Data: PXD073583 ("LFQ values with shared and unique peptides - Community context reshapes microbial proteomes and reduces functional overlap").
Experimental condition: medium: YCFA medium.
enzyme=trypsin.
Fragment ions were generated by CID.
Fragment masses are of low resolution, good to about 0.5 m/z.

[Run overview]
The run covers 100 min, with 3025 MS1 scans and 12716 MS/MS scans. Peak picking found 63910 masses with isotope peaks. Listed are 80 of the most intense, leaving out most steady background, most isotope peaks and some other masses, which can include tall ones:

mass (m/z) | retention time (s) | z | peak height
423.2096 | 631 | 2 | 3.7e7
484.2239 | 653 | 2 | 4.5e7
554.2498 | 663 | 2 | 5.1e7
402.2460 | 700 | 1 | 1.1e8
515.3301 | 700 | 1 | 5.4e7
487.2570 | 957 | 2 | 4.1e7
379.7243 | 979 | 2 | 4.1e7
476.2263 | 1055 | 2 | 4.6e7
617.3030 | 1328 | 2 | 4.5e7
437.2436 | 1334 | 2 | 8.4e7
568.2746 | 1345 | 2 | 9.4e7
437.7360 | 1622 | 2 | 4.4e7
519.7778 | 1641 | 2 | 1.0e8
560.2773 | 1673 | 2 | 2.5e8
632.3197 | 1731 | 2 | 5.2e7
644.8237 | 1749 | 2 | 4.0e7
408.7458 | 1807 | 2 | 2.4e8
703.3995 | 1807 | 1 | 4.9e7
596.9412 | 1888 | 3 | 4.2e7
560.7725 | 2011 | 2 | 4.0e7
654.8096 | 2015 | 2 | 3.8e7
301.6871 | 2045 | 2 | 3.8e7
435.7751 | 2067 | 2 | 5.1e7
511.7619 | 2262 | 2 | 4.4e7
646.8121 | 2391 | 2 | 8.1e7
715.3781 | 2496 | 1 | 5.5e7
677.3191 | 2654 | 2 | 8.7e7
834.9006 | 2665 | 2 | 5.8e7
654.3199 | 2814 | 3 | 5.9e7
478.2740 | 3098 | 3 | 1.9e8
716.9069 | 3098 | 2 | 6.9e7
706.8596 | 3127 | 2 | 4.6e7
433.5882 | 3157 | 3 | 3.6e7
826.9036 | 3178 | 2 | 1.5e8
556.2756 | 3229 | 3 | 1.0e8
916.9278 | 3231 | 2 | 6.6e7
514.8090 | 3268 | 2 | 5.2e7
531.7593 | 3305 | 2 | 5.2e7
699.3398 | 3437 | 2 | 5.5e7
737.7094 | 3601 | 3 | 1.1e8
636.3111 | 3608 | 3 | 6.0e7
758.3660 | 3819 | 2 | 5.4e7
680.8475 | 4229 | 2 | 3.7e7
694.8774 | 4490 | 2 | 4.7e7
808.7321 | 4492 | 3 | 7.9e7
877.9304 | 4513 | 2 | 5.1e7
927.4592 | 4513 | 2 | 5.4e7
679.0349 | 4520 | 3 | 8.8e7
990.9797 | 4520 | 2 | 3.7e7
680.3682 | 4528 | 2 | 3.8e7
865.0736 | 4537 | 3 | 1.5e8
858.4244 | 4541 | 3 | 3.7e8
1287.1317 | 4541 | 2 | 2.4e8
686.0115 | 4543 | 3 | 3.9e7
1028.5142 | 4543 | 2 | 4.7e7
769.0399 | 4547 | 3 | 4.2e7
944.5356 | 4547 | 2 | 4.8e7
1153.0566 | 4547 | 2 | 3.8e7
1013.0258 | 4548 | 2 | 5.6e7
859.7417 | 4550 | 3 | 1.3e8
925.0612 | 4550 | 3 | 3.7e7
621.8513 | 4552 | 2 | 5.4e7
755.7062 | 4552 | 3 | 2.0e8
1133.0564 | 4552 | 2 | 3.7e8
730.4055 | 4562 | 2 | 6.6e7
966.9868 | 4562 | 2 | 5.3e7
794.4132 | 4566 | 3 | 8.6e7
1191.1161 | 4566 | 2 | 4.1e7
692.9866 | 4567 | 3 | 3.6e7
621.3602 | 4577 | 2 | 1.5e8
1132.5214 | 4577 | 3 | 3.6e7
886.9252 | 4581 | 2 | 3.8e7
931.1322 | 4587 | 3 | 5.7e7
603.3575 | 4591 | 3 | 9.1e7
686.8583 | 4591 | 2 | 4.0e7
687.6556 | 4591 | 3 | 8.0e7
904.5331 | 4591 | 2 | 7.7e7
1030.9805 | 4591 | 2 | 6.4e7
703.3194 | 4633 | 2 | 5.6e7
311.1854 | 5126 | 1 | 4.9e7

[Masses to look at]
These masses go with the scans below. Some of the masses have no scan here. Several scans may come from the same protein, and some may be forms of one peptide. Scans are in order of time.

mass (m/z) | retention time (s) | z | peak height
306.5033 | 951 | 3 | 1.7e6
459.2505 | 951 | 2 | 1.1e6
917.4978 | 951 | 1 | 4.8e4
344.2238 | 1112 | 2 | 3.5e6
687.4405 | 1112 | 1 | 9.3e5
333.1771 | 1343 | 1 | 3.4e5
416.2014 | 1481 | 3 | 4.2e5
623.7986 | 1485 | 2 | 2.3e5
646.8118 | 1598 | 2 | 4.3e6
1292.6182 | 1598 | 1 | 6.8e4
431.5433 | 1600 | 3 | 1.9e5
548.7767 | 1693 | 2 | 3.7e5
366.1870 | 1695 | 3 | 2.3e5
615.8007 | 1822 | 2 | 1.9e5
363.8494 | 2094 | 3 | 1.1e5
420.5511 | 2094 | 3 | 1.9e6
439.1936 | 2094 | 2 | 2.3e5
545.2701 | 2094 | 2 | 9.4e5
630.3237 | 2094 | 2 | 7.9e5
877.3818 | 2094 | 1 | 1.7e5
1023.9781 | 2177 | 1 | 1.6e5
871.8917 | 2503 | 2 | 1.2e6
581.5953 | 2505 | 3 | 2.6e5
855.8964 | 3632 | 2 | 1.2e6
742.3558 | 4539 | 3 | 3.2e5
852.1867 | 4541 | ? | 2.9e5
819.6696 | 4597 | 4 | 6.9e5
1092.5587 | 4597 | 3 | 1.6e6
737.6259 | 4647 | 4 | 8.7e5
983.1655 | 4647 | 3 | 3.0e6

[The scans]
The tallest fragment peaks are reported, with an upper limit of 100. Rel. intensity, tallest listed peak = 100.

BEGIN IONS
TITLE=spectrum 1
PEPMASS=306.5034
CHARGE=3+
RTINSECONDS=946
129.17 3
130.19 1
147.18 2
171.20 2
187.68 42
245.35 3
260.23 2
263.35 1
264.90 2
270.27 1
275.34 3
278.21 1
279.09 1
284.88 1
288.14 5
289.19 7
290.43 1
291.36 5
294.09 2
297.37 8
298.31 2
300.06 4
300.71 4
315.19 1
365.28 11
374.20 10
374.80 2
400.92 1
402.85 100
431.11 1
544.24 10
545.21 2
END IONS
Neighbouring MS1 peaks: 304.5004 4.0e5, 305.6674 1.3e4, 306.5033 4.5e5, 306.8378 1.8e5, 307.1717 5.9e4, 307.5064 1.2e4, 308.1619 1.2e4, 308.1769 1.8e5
Fragment annotation: 147.18 y1; 275.34 y2; 187.68 y3^2; 245.35 y4^2; 402.85 y7^2; 171.20 b2; 300.06 b3; 544.24 b5; 365.28 y6-18^2; 374.20 y3 or y6^2; 545.21 b5+i
Top candidate: LGEEDVKK (99%)

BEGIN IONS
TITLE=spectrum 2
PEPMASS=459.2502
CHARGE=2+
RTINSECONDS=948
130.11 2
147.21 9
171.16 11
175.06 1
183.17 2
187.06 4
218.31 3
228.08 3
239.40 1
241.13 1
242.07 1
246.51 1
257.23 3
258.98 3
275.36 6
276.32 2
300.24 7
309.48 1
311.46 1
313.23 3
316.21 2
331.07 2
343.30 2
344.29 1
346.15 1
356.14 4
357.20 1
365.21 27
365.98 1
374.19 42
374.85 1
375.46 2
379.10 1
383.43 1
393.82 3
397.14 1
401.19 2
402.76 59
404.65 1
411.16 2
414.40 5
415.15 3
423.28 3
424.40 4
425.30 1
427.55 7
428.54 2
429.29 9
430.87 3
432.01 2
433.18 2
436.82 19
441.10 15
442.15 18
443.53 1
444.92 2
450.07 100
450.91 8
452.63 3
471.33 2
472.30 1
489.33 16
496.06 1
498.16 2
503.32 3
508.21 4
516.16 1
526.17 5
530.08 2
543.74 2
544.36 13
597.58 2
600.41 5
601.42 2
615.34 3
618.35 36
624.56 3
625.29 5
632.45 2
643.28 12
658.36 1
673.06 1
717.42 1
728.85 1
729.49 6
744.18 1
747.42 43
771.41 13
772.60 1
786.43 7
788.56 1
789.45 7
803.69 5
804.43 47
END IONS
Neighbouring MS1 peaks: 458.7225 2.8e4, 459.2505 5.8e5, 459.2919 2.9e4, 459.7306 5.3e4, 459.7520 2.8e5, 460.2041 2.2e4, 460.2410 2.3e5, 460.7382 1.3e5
The same neutral mass as scan 1, at another charge and at about the same time. Shared peaks include that scan's b2, b3, b5, y1, y2 and y7^2.
Fragment annotation: 147.21 y1; 275.36 y2; 489.33 y4; 618.35 y5; 747.42 y6; 804.43 y7; 402.76 y7^2; 171.16 b2; 300.24 b3; 429.29 b4; 544.36 b5; 643.28 b6; 771.41 b7; 257.23 y2-18; 600.41 y5-18; 729.49 y6-18; 365.21 y6-18^2; 786.43 y7-18; 411.16 b4-18; 526.17 b5-18; 625.29 b6-18; 615.34 a6; 374.19 y3 or y6^2; 450.07 parent-18^2; 601.42 y5-18+i; 772.60 b7+i
Top candidate: LGEEDVKK (99%)

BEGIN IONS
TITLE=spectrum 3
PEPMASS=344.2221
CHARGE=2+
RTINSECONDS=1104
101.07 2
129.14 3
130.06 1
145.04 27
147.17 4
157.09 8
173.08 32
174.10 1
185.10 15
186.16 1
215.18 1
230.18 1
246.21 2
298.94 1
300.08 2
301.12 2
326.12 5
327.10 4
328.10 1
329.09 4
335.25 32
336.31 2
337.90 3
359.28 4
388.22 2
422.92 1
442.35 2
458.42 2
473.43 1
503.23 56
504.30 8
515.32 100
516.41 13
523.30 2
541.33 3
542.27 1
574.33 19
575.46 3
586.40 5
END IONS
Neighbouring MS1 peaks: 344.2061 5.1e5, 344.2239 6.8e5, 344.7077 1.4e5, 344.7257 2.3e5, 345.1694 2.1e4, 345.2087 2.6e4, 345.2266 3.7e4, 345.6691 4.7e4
Fragment annotation: 147.17 y1; 246.21 y2; 359.28 y3; 515.32 y5; 586.40 y6; 173.08 b2; 329.09 b4; 541.33 b6; 129.14 y1-18; 523.30 b6-18; 145.04 a2; 335.25 parent-18^2; 516.41 y5+i; 542.27 b6+i
Top candidate: TAGVLVK (90%)

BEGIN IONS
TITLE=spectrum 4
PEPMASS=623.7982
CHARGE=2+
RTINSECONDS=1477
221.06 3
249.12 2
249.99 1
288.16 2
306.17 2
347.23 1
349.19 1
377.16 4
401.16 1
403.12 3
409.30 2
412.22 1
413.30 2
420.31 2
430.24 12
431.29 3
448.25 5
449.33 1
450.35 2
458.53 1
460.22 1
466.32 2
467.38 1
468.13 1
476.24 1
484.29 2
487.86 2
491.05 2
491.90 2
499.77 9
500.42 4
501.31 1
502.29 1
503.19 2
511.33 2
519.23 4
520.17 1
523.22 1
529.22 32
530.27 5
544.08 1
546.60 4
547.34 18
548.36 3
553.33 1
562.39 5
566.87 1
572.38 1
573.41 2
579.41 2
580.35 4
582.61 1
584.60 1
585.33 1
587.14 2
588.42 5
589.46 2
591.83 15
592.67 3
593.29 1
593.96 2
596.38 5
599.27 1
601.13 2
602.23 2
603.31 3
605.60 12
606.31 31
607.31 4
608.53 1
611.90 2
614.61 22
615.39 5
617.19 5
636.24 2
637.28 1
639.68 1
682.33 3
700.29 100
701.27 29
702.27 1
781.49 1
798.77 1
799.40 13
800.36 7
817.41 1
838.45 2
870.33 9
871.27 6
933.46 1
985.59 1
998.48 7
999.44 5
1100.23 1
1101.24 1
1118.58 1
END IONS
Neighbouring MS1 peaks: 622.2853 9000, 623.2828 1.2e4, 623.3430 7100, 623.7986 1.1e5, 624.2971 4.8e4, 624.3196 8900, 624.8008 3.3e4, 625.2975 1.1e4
Fragment annotation: 603.31 y5; 700.29 y6; 799.40 y7; 870.33 y8; 998.48 y10; 499.77 y10^2; 573.41 y11^2; 249.12 b2; 377.16 b4; 448.25 b5; 547.34 b6; 838.45 b9; 682.33 y6-18; 430.24 b5-18; 221.06 a2; 529.22 y4-17 or b6-18; 614.61 parent-18^2; 431.29 b5-18+i; 449.33 b5+i; 548.36 b6+i; 800.36 y7+i; 871.27 y8+i; 999.44 y10+i
Top candidate: TFGAAVPGHM(ox)DK (99%)

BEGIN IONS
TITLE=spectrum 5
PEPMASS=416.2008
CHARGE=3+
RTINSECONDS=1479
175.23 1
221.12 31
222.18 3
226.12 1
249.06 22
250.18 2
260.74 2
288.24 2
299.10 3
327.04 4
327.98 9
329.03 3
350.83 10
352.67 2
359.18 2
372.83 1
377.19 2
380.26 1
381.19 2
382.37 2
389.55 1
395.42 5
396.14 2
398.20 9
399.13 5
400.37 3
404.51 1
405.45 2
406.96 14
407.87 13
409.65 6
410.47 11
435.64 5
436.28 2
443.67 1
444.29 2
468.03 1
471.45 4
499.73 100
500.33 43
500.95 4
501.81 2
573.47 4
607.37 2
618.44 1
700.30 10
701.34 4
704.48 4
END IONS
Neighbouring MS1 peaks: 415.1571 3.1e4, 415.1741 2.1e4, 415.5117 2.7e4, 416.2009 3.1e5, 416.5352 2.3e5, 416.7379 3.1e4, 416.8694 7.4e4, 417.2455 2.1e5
Same neutral mass as scan 4, in a different charge state and at about the same time. Shared peaks include that scan's b2, y6, y10^2 and y11^2.
Fragment annotation: 700.30 y6; 350.83 y6^2; 435.64 y8^2; 471.45 y9^2; 499.73 y10^2; 573.47 y11^2; 249.06 b2; 221.12 a2; 410.47 parent-18^3
Top candidate: TFGAAVPGHM(ox)DK (99%)

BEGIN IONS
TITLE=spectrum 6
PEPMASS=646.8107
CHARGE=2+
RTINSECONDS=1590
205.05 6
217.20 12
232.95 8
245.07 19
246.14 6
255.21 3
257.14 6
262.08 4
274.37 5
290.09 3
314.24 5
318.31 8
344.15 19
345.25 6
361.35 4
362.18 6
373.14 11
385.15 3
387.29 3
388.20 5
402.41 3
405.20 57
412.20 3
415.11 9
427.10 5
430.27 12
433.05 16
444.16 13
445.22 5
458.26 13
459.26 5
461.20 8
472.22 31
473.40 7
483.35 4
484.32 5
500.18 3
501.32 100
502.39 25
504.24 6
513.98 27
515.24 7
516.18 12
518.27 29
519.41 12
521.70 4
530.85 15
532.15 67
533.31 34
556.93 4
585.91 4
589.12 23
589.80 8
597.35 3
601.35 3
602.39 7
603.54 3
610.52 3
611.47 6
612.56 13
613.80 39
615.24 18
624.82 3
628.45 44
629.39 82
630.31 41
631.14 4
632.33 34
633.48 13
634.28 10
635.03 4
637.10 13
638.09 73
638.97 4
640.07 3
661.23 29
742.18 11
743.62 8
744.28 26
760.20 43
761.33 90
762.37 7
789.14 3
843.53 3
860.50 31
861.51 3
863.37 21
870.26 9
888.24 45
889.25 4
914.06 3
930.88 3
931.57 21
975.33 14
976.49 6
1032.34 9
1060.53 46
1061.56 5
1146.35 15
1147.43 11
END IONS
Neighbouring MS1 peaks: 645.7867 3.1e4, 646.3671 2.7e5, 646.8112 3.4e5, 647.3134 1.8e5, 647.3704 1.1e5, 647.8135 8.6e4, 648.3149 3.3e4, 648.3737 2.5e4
Fragment annotation: 318.31 y3; 405.20 y4; 533.31 y5; 632.33 y6; 761.33 y7; 860.50 y8; 931.57 y9; 1060.53 y10; 530.85 y10^2; 362.18 b3; 433.05 b4; 532.15 b5; 661.23 b6; 975.33 b9; 1032.34 b10; 387.29 y4-18; 388.20 y4-17; 516.18 y5-17; 344.15 b3-18; 415.11 b4-18; 205.05 a2; 504.24 a5; 638.09 parent-18^2; 633.48 y6+i; 762.37 y7+i; 861.51 y8+i; 976.49 b9+i; 1061.56 y10+i
Top candidate: TMEAVEVQSGNK (99%)

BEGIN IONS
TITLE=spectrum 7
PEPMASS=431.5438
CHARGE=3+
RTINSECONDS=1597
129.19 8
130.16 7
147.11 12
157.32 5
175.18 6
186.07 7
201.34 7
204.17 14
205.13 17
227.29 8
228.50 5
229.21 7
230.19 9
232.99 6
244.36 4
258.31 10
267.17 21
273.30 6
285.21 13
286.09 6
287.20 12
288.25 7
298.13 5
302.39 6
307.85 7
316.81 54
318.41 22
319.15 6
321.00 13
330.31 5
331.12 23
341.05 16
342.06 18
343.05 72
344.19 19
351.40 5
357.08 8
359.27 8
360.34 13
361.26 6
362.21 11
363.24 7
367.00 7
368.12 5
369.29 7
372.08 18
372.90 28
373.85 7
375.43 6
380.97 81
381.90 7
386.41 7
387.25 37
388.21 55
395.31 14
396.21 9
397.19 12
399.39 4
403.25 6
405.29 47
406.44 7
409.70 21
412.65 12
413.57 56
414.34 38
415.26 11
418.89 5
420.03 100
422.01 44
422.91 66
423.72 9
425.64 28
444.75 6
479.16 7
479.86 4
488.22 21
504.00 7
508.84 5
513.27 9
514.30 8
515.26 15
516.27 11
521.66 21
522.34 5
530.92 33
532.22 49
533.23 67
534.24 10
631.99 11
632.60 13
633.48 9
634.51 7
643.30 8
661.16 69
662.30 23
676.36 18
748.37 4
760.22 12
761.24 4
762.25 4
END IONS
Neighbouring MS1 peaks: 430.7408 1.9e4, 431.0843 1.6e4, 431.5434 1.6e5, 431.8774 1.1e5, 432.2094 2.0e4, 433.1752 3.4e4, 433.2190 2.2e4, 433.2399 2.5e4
The same neutral mass as scan 6, in a different charge state and at about the same time. Shared peaks include that scan's b3, b5, b6, y4, y5 and y10^2.
Fragment annotation: 147.11 y1; 405.29 y4; 533.23 y5; 316.81 y6^2; 530.92 y10^2; 232.99 b2; 362.21 b3; 532.22 b5; 661.16 b6; 331.12 b6^2; 760.22 b7; 488.22 b9^2; 205.13 a2; 380.97 b7^2 or y7^2; 425.64 parent-18^3; 406.44 y4+i; 534.24 y5+i; 662.30 b6+i
Top candidate: TMEAVEVQSGNK (98%)

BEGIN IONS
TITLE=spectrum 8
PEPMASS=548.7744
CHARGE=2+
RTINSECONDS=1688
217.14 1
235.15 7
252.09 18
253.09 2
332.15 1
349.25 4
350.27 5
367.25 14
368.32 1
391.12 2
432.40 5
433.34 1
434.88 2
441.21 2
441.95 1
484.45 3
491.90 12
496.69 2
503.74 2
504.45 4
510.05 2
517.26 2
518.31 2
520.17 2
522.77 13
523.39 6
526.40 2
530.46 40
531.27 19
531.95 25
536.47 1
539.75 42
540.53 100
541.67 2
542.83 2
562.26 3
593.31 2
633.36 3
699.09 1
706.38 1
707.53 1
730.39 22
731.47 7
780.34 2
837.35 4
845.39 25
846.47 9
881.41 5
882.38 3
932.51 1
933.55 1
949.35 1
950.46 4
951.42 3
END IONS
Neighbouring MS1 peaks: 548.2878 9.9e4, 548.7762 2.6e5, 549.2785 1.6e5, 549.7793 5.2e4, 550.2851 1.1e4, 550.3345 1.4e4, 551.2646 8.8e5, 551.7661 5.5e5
Fragment annotation: 504.45 y4; 633.36 y5; 730.39 y6; 845.39 y7; 491.90 y8^2; 252.09 b2; 367.25 b3; 593.31 b5; 837.35 b7; 950.46 b8; 235.15 b2-17; 349.25 b3-18; 539.75 parent-18^2; 368.32 b3+i; 731.47 y6+i; 846.47 y7+i; 951.42 b8+i
Top candidate: NHDPEIMIK (98%)

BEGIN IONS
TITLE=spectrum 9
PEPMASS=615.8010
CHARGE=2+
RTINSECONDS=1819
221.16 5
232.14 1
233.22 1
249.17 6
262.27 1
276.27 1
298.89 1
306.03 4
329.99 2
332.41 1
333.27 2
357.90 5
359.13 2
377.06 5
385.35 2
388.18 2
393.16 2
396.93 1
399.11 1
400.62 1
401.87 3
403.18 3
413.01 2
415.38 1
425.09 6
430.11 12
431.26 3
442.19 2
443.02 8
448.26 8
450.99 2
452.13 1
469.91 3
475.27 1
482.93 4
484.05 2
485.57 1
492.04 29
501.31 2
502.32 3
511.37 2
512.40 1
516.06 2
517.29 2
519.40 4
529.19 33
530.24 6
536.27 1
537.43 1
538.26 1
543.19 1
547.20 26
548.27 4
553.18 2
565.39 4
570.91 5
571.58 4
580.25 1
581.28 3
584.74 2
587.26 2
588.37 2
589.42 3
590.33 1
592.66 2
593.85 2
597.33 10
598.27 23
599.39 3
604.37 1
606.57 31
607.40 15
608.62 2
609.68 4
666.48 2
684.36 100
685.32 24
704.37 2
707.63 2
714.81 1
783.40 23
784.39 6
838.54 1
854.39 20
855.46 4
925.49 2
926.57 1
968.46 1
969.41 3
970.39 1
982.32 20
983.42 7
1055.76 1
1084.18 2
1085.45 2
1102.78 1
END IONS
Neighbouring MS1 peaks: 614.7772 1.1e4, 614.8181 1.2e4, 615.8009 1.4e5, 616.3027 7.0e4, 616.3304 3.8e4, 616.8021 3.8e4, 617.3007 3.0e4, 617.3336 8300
Relative to scan 5, the neutral mass is about 15.99 Da lighter. The peaks in common include that scan's b2. Shifted by that mass, divided by the ion's charge: scan 5's y6 to 684.36, y10^2 to 492.04, y11^2 to 565.39.
Fragment annotation: 684.36 y6; 783.40 y7; 854.39 y8; 925.49 y9; 982.32 y10; 492.04 y10^2; 565.39 y11^2; 249.17 b2; 306.03 b3; 377.06 b4; 448.26 b5; 547.20 b6; 969.41 b10; 430.11 b5-18; 529.19 b6-18; 221.16 a2; 606.57 parent-18^2; 431.26 b5-18+i; 548.27 b6+i; 685.32 y6+i; 784.39 y7+i; 855.46 y8+i; 926.57 y9+i; 970.39 b10+i; 983.42 y10+i
Top candidate: TFGAAVPGHMDK (99%)

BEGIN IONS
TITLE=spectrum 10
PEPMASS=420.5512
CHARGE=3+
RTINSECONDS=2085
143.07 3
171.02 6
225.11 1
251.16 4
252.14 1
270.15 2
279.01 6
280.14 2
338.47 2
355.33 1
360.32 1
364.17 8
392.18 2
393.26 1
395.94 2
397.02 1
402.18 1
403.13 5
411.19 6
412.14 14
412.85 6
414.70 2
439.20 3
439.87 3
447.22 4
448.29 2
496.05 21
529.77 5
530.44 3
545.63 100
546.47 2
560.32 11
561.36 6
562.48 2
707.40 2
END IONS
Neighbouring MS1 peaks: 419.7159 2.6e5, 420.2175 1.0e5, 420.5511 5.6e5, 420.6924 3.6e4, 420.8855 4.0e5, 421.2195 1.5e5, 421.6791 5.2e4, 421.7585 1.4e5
Fragment annotation: 338.47 y5^2; 439.20 y7^2; 496.05 y8^2; 545.63 y9^2; 171.02 b2; 270.15 b3; 143.07 a2
Top candidate: AVVISDFHESR (98%)

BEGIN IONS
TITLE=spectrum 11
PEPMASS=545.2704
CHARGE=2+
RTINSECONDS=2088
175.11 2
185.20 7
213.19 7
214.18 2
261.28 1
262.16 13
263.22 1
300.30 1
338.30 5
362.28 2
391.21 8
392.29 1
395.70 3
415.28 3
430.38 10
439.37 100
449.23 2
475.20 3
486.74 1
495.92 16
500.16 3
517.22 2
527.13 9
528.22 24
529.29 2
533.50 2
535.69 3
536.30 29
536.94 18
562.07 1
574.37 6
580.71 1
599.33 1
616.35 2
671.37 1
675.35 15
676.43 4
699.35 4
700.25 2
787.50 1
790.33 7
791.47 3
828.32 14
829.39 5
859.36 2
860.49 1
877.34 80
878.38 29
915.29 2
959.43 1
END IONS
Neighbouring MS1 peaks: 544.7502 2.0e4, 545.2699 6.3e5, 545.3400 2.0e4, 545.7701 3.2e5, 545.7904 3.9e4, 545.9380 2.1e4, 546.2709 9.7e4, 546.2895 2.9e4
Relative to scan 10, this peptide measures about 170.11 Da lighter. The two peak together, so the shorter may have broken off the longer in the ion source. Shared peaks include scan 10's y5^2, y7^2 and y8^2.
Fragment annotation: 175.11 y1; 262.16 y2; 391.21 y3; 528.22 y4; 675.35 y5; 338.30 y5^2; 790.33 y6; 395.70 y6^2; 877.34 y7; 439.37 y7^2; 495.92 y8^2; 213.19 b2; 415.28 b4; 699.35 b6; 828.32 b7; 859.36 y7-18; 430.38 y7-18^2; 185.20 a2; 536.30 parent-18^2; 392.29 y3+i; 529.29 y4+i; 676.43 y5+i; 700.25 b6+i; 791.47 y6+i; 829.39 b7+i; 860.49 y7-18+i; 878.38 y7+i
Top candidate: VISDFHESR (99%)

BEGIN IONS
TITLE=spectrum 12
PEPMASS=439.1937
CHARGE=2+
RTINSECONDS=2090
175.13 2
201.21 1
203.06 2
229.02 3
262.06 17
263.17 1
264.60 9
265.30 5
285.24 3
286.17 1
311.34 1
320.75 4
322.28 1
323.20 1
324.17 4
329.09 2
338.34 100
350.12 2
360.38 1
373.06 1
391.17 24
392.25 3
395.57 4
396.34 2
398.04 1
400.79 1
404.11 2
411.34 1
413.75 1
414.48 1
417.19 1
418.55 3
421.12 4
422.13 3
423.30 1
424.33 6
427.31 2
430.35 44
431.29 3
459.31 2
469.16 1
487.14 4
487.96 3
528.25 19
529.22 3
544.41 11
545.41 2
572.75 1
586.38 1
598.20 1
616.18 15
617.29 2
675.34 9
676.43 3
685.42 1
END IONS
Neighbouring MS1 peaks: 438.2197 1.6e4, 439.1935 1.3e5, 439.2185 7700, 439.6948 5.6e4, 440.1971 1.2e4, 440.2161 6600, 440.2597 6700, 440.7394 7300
Relative to scan 11, the neutral mass is about 212.15 Da lighter. The two peak together, so the shorter may have broken off the longer in the ion source. Shared peaks include that scan's y2, y3, y4, y5 and y5^2. Moved by the same mass: that scan's b6 to 487.14 (b4 here), b7 to 616.18 (b5 here).
Fragment annotation: 262.06 y2; 391.17 y3; 528.25 y4; 264.60 y4^2; 675.34 y5; 338.34 y5^2; 487.14 b4; 616.18 b5; 430.35 parent-18^2; 392.25 y3+i; 529.22 y4+i; 617.29 b5+i; 676.43 y5+i
Top candidate: SDFHESR (99%)

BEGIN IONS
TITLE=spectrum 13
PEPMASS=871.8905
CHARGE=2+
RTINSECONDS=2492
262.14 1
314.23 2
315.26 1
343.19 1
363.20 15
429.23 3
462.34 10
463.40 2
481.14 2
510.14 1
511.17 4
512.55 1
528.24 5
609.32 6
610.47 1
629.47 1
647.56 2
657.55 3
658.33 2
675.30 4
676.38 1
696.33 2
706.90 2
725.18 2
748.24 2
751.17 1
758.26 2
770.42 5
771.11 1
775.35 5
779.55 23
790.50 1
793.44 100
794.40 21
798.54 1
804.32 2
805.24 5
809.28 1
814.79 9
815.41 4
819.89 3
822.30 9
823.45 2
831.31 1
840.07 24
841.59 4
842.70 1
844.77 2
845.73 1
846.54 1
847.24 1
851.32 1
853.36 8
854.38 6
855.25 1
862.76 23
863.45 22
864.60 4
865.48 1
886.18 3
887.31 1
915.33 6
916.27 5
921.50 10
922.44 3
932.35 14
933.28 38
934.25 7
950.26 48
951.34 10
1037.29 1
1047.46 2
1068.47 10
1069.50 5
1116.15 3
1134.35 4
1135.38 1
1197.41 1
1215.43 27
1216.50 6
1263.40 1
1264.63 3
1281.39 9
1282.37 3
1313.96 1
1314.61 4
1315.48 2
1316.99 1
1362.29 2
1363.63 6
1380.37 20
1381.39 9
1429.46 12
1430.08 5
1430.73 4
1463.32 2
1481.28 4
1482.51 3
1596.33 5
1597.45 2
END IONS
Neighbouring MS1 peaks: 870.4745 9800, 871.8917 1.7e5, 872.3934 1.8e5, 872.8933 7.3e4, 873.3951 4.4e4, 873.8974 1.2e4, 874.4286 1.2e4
Fragment annotation: 363.20 y3; 462.34 y4; 609.32 y5; 696.33 y6; 793.44 y7; 921.50 y9; 1068.47 y10; 1215.43 y11; 1314.61 y12; 1429.46 y13; 779.55 y14^2; 814.79 y15^2; 429.23 b4; 528.24 b5; 675.30 b6; 822.30 b7; 950.26 b9; 1134.35 b11; 1281.39 b12; 1380.37 b13; 775.35 y7-18; 511.17 b5-17; 804.32 b7-18; 805.24 b7-17; 932.35 b9-18; 933.28 b9-17; 1264.63 b12-17; 1363.63 b13-17; 862.76 parent-18^2; 463.40 y4+i; 610.47 y5+i; 676.38 b6+i; 794.40 y7+i; 823.45 b7+i; 934.25 b9-17+i; 951.34 b9+i; 1069.50 y10+i; 1135.38 b11+i; 1216.50 y11+i; 1282.37 b12+i; 1315.48 y12+i; 1381.39 b13+i
Top candidate: NAQDVM(ox)M(ox)GAPSFVTDK (99%)

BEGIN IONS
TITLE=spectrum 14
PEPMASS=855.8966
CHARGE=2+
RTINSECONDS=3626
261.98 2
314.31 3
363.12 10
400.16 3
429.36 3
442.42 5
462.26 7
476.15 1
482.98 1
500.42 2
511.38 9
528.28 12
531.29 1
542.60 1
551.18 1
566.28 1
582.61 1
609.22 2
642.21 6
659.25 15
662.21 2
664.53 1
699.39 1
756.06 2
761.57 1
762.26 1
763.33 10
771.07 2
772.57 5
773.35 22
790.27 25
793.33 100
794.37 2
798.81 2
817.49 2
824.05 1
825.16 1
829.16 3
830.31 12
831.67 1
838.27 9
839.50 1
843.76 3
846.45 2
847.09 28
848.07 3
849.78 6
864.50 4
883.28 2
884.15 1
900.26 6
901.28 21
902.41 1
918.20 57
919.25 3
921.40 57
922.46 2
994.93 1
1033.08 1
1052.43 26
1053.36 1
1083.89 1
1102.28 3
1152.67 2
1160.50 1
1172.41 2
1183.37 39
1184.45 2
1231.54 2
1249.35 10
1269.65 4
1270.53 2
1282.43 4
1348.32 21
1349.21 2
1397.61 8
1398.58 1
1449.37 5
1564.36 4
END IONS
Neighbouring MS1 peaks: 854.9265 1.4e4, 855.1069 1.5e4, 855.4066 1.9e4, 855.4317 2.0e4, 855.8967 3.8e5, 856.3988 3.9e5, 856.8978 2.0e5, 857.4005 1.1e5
Compared with scan 13, the neutral mass is about 31.99 Da lighter. Shared peaks include that scan's b5, y3, y4, y5, y7 and y9. Moved by the same mass: scan 13's b7 to 790.27, b9 to 918.20, b11 to 1102.28, b12 to 1249.35, b13 to 1348.32.
Fragment annotation: 363.12 y3; 462.26 y4; 609.22 y5; 793.33 y7; 864.50 y8; 921.40 y9; 1052.43 y10; 1183.37 y11; 1282.43 y12; 1397.61 y13; 763.33 y14^2; 798.81 y15^2; 314.31 b3; 528.28 b5; 659.25 b6; 790.27 b7; 918.20 b9; 1102.28 b11; 1249.35 b12; 1348.32 b13; 1449.37 b14; 1564.36 b15; 511.38 b5-17; 642.21 b6-17; 773.35 b7-17; 829.16 b8-18; 830.31 b8-17; 900.26 b9-18; 901.28 b9-17; 794.37 y7+i; 902.41 b9-17+i; 919.25 b9+i; 922.46 y9+i; 1053.36 y10+i; 1184.45 y11+i; 1349.21 b13+i; 1398.58 y13+i
Top candidate: NAQDVMMGAPSFVTDK (99%)

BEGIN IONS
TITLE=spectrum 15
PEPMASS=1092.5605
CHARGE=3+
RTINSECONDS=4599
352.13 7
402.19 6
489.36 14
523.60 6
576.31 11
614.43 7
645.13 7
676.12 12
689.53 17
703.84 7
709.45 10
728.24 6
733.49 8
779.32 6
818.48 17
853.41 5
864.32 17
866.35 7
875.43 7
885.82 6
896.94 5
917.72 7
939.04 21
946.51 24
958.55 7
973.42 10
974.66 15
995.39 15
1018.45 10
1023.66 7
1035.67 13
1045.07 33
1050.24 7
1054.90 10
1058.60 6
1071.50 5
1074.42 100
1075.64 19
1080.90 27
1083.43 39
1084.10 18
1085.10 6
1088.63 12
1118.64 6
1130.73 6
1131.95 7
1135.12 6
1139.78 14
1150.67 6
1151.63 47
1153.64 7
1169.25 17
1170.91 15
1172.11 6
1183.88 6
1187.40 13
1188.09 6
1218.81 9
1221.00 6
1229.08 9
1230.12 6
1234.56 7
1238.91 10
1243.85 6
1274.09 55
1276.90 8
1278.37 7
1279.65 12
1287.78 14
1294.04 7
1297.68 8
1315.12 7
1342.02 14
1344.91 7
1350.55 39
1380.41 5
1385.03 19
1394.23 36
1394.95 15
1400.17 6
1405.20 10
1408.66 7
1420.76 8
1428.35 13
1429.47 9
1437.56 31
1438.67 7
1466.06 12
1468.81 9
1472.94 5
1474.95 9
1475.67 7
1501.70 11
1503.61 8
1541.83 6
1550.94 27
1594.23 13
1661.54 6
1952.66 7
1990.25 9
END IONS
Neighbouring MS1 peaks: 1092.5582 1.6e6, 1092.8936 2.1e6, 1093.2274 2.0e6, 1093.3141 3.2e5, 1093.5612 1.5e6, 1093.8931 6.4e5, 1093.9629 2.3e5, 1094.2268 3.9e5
Fragment annotation: 402.19 y4; 489.36 y5; 576.31 y6; 689.53 y7; 818.48 y8; 917.72 y9; 974.66 y10; 1088.63 y11; 1118.64 y21^2; 1169.25 y22^2; 1274.09 y24^2; 614.43 b6; 1153.64 b11; 939.04 b17^2; 1990.25 b18; 995.39 b18^2; 1045.07 b19^2; 1151.63 b21^2; 1350.55 b25^2; 1394.23 b26^2; 1437.56 b27^2; 1501.70 b29^2; 1023.66 b10-17; 1342.02 b25-18^2
Top candidate: AEKGEVDPLTIMADQYDLVVNGVELSSGAVR (90%)

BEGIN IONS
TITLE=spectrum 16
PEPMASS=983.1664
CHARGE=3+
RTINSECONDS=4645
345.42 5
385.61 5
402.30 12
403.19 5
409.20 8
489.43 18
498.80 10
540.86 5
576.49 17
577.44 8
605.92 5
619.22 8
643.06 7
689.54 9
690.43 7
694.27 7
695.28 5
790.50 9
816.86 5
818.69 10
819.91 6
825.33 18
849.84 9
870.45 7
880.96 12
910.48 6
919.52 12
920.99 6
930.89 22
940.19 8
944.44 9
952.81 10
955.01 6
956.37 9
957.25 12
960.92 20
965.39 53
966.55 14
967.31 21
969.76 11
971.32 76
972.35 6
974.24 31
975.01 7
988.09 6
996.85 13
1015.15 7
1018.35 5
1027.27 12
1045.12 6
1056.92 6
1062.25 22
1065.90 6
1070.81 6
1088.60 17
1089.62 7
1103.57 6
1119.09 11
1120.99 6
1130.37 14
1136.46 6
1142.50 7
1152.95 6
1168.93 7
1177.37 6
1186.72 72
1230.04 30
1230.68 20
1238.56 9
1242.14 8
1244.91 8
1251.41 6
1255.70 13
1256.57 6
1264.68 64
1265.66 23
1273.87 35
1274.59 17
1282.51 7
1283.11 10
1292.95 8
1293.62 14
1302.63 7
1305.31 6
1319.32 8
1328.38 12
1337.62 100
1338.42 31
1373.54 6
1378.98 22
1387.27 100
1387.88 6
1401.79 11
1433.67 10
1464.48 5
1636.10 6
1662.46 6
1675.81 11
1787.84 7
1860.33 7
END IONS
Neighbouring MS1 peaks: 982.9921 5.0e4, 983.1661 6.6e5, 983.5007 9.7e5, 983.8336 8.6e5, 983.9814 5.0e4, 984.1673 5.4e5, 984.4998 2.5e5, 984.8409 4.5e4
Compared with scan 15, this peptide measures about 328.18 Da lighter. Recurring here: that scan's y4, y5, y6, y7, y8, y10, y11 and y24^2. Shifted by that mass, divided by the ion's charge: that scan's b11 to 825.33 (b8 here), b19^2 to 880.96 (b16^2 here), b25^2 to 1186.72 (b22^2 here), b26^2 to 1230.04 (b23^2 here), b27^2 to 1273.87 (b24^2 here).
Fragment annotation: 402.30 y4; 489.43 y5; 576.49 y6; 689.54 y7; 818.69 y8; 974.24 y10; 1088.60 y11; 960.92 y18^2; 996.85 y19^2; 1062.25 y20^2; 1274.59 y24^2; 825.33 b8; 956.37 b9; 1142.50 b11; 1433.67 b13; 880.96 b16^2; 930.89 b17^2; 1130.37 b21^2; 1186.72 b22^2; 1230.04 b23^2; 1273.87 b24^2; 1337.62 b26^2; 1387.27 b27^2; 1264.68 b24-18^2; 577.44 y6+i; 1089.62 y11+i
Top candidate: GEVDPLTIMADQYDLVVNGVELSSGAVR (99%)

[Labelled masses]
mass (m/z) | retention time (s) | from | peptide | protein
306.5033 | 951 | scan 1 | LGEEDVKK | aspS
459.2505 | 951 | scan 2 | LGEEDVKK | aspS
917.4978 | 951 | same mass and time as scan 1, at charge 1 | LGEEDVKK | aspS
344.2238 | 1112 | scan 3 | TAGVLVK | aspS
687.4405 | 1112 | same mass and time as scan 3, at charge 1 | TAGVLVK | aspS
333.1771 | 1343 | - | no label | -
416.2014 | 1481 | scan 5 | TFGAAVPGHM(ox)DK | aspS
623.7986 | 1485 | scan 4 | TFGAAVPGHM(ox)DK | aspS
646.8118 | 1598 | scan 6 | TMEAVEVQSGNK | aspS
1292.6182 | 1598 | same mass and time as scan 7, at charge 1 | TMEAVEVQSGNK | aspS
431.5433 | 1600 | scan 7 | TMEAVEVQSGNK | aspS
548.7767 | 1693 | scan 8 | NHDPEIMIK | aspS
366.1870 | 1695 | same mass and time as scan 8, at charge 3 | NHDPEIMIK | aspS
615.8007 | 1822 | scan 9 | TFGAAVPGHMDK | aspS
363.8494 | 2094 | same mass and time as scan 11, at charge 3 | VISDFHESR | aspS
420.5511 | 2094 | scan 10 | AVVISDFHESR | aspS
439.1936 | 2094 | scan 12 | SDFHESR | aspS
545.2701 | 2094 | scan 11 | VISDFHESR | aspS
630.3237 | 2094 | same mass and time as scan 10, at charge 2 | AVVISDFHESR | aspS
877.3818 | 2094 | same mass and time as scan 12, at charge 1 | SDFHESR | aspS
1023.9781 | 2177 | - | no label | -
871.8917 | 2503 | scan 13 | NAQDVM(ox)M(ox)GAPSFVTDK | aspS
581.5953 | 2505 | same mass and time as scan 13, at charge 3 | NAQDVM(ox)M(ox)GAPSFVTDK | aspS
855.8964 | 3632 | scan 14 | NAQDVMMGAPSFVTDK | aspS
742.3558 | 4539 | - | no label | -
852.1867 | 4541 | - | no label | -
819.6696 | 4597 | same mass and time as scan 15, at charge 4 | AEKGEVDPLTIMADQYDLVVNGVELSSGAVR | aspS
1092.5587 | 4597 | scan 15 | AEKGEVDPLTIMADQYDLVVNGVELSSGAVR | aspS
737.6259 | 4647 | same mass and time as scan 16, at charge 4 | GEVDPLTIMADQYDLVVNGVELSSGAVR | aspS
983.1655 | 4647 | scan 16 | GEVDPLTIMADQYDLVVNGVELSSGAVR | aspS

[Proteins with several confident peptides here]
- Scans 1, 2, 3, 4, 5, 6, 7, 8, 9, 10, 11, 12, 13, 14, 15 and 16: 11 peptides of Aspartate--tRNA ligase (aspS, A0A1M6BWM7, Butyrivibrio fibrisolvens). These scans cover residues 321-331, 337-348, 400-418, 461-500, 507-514 and 561-576 of its 591 residues.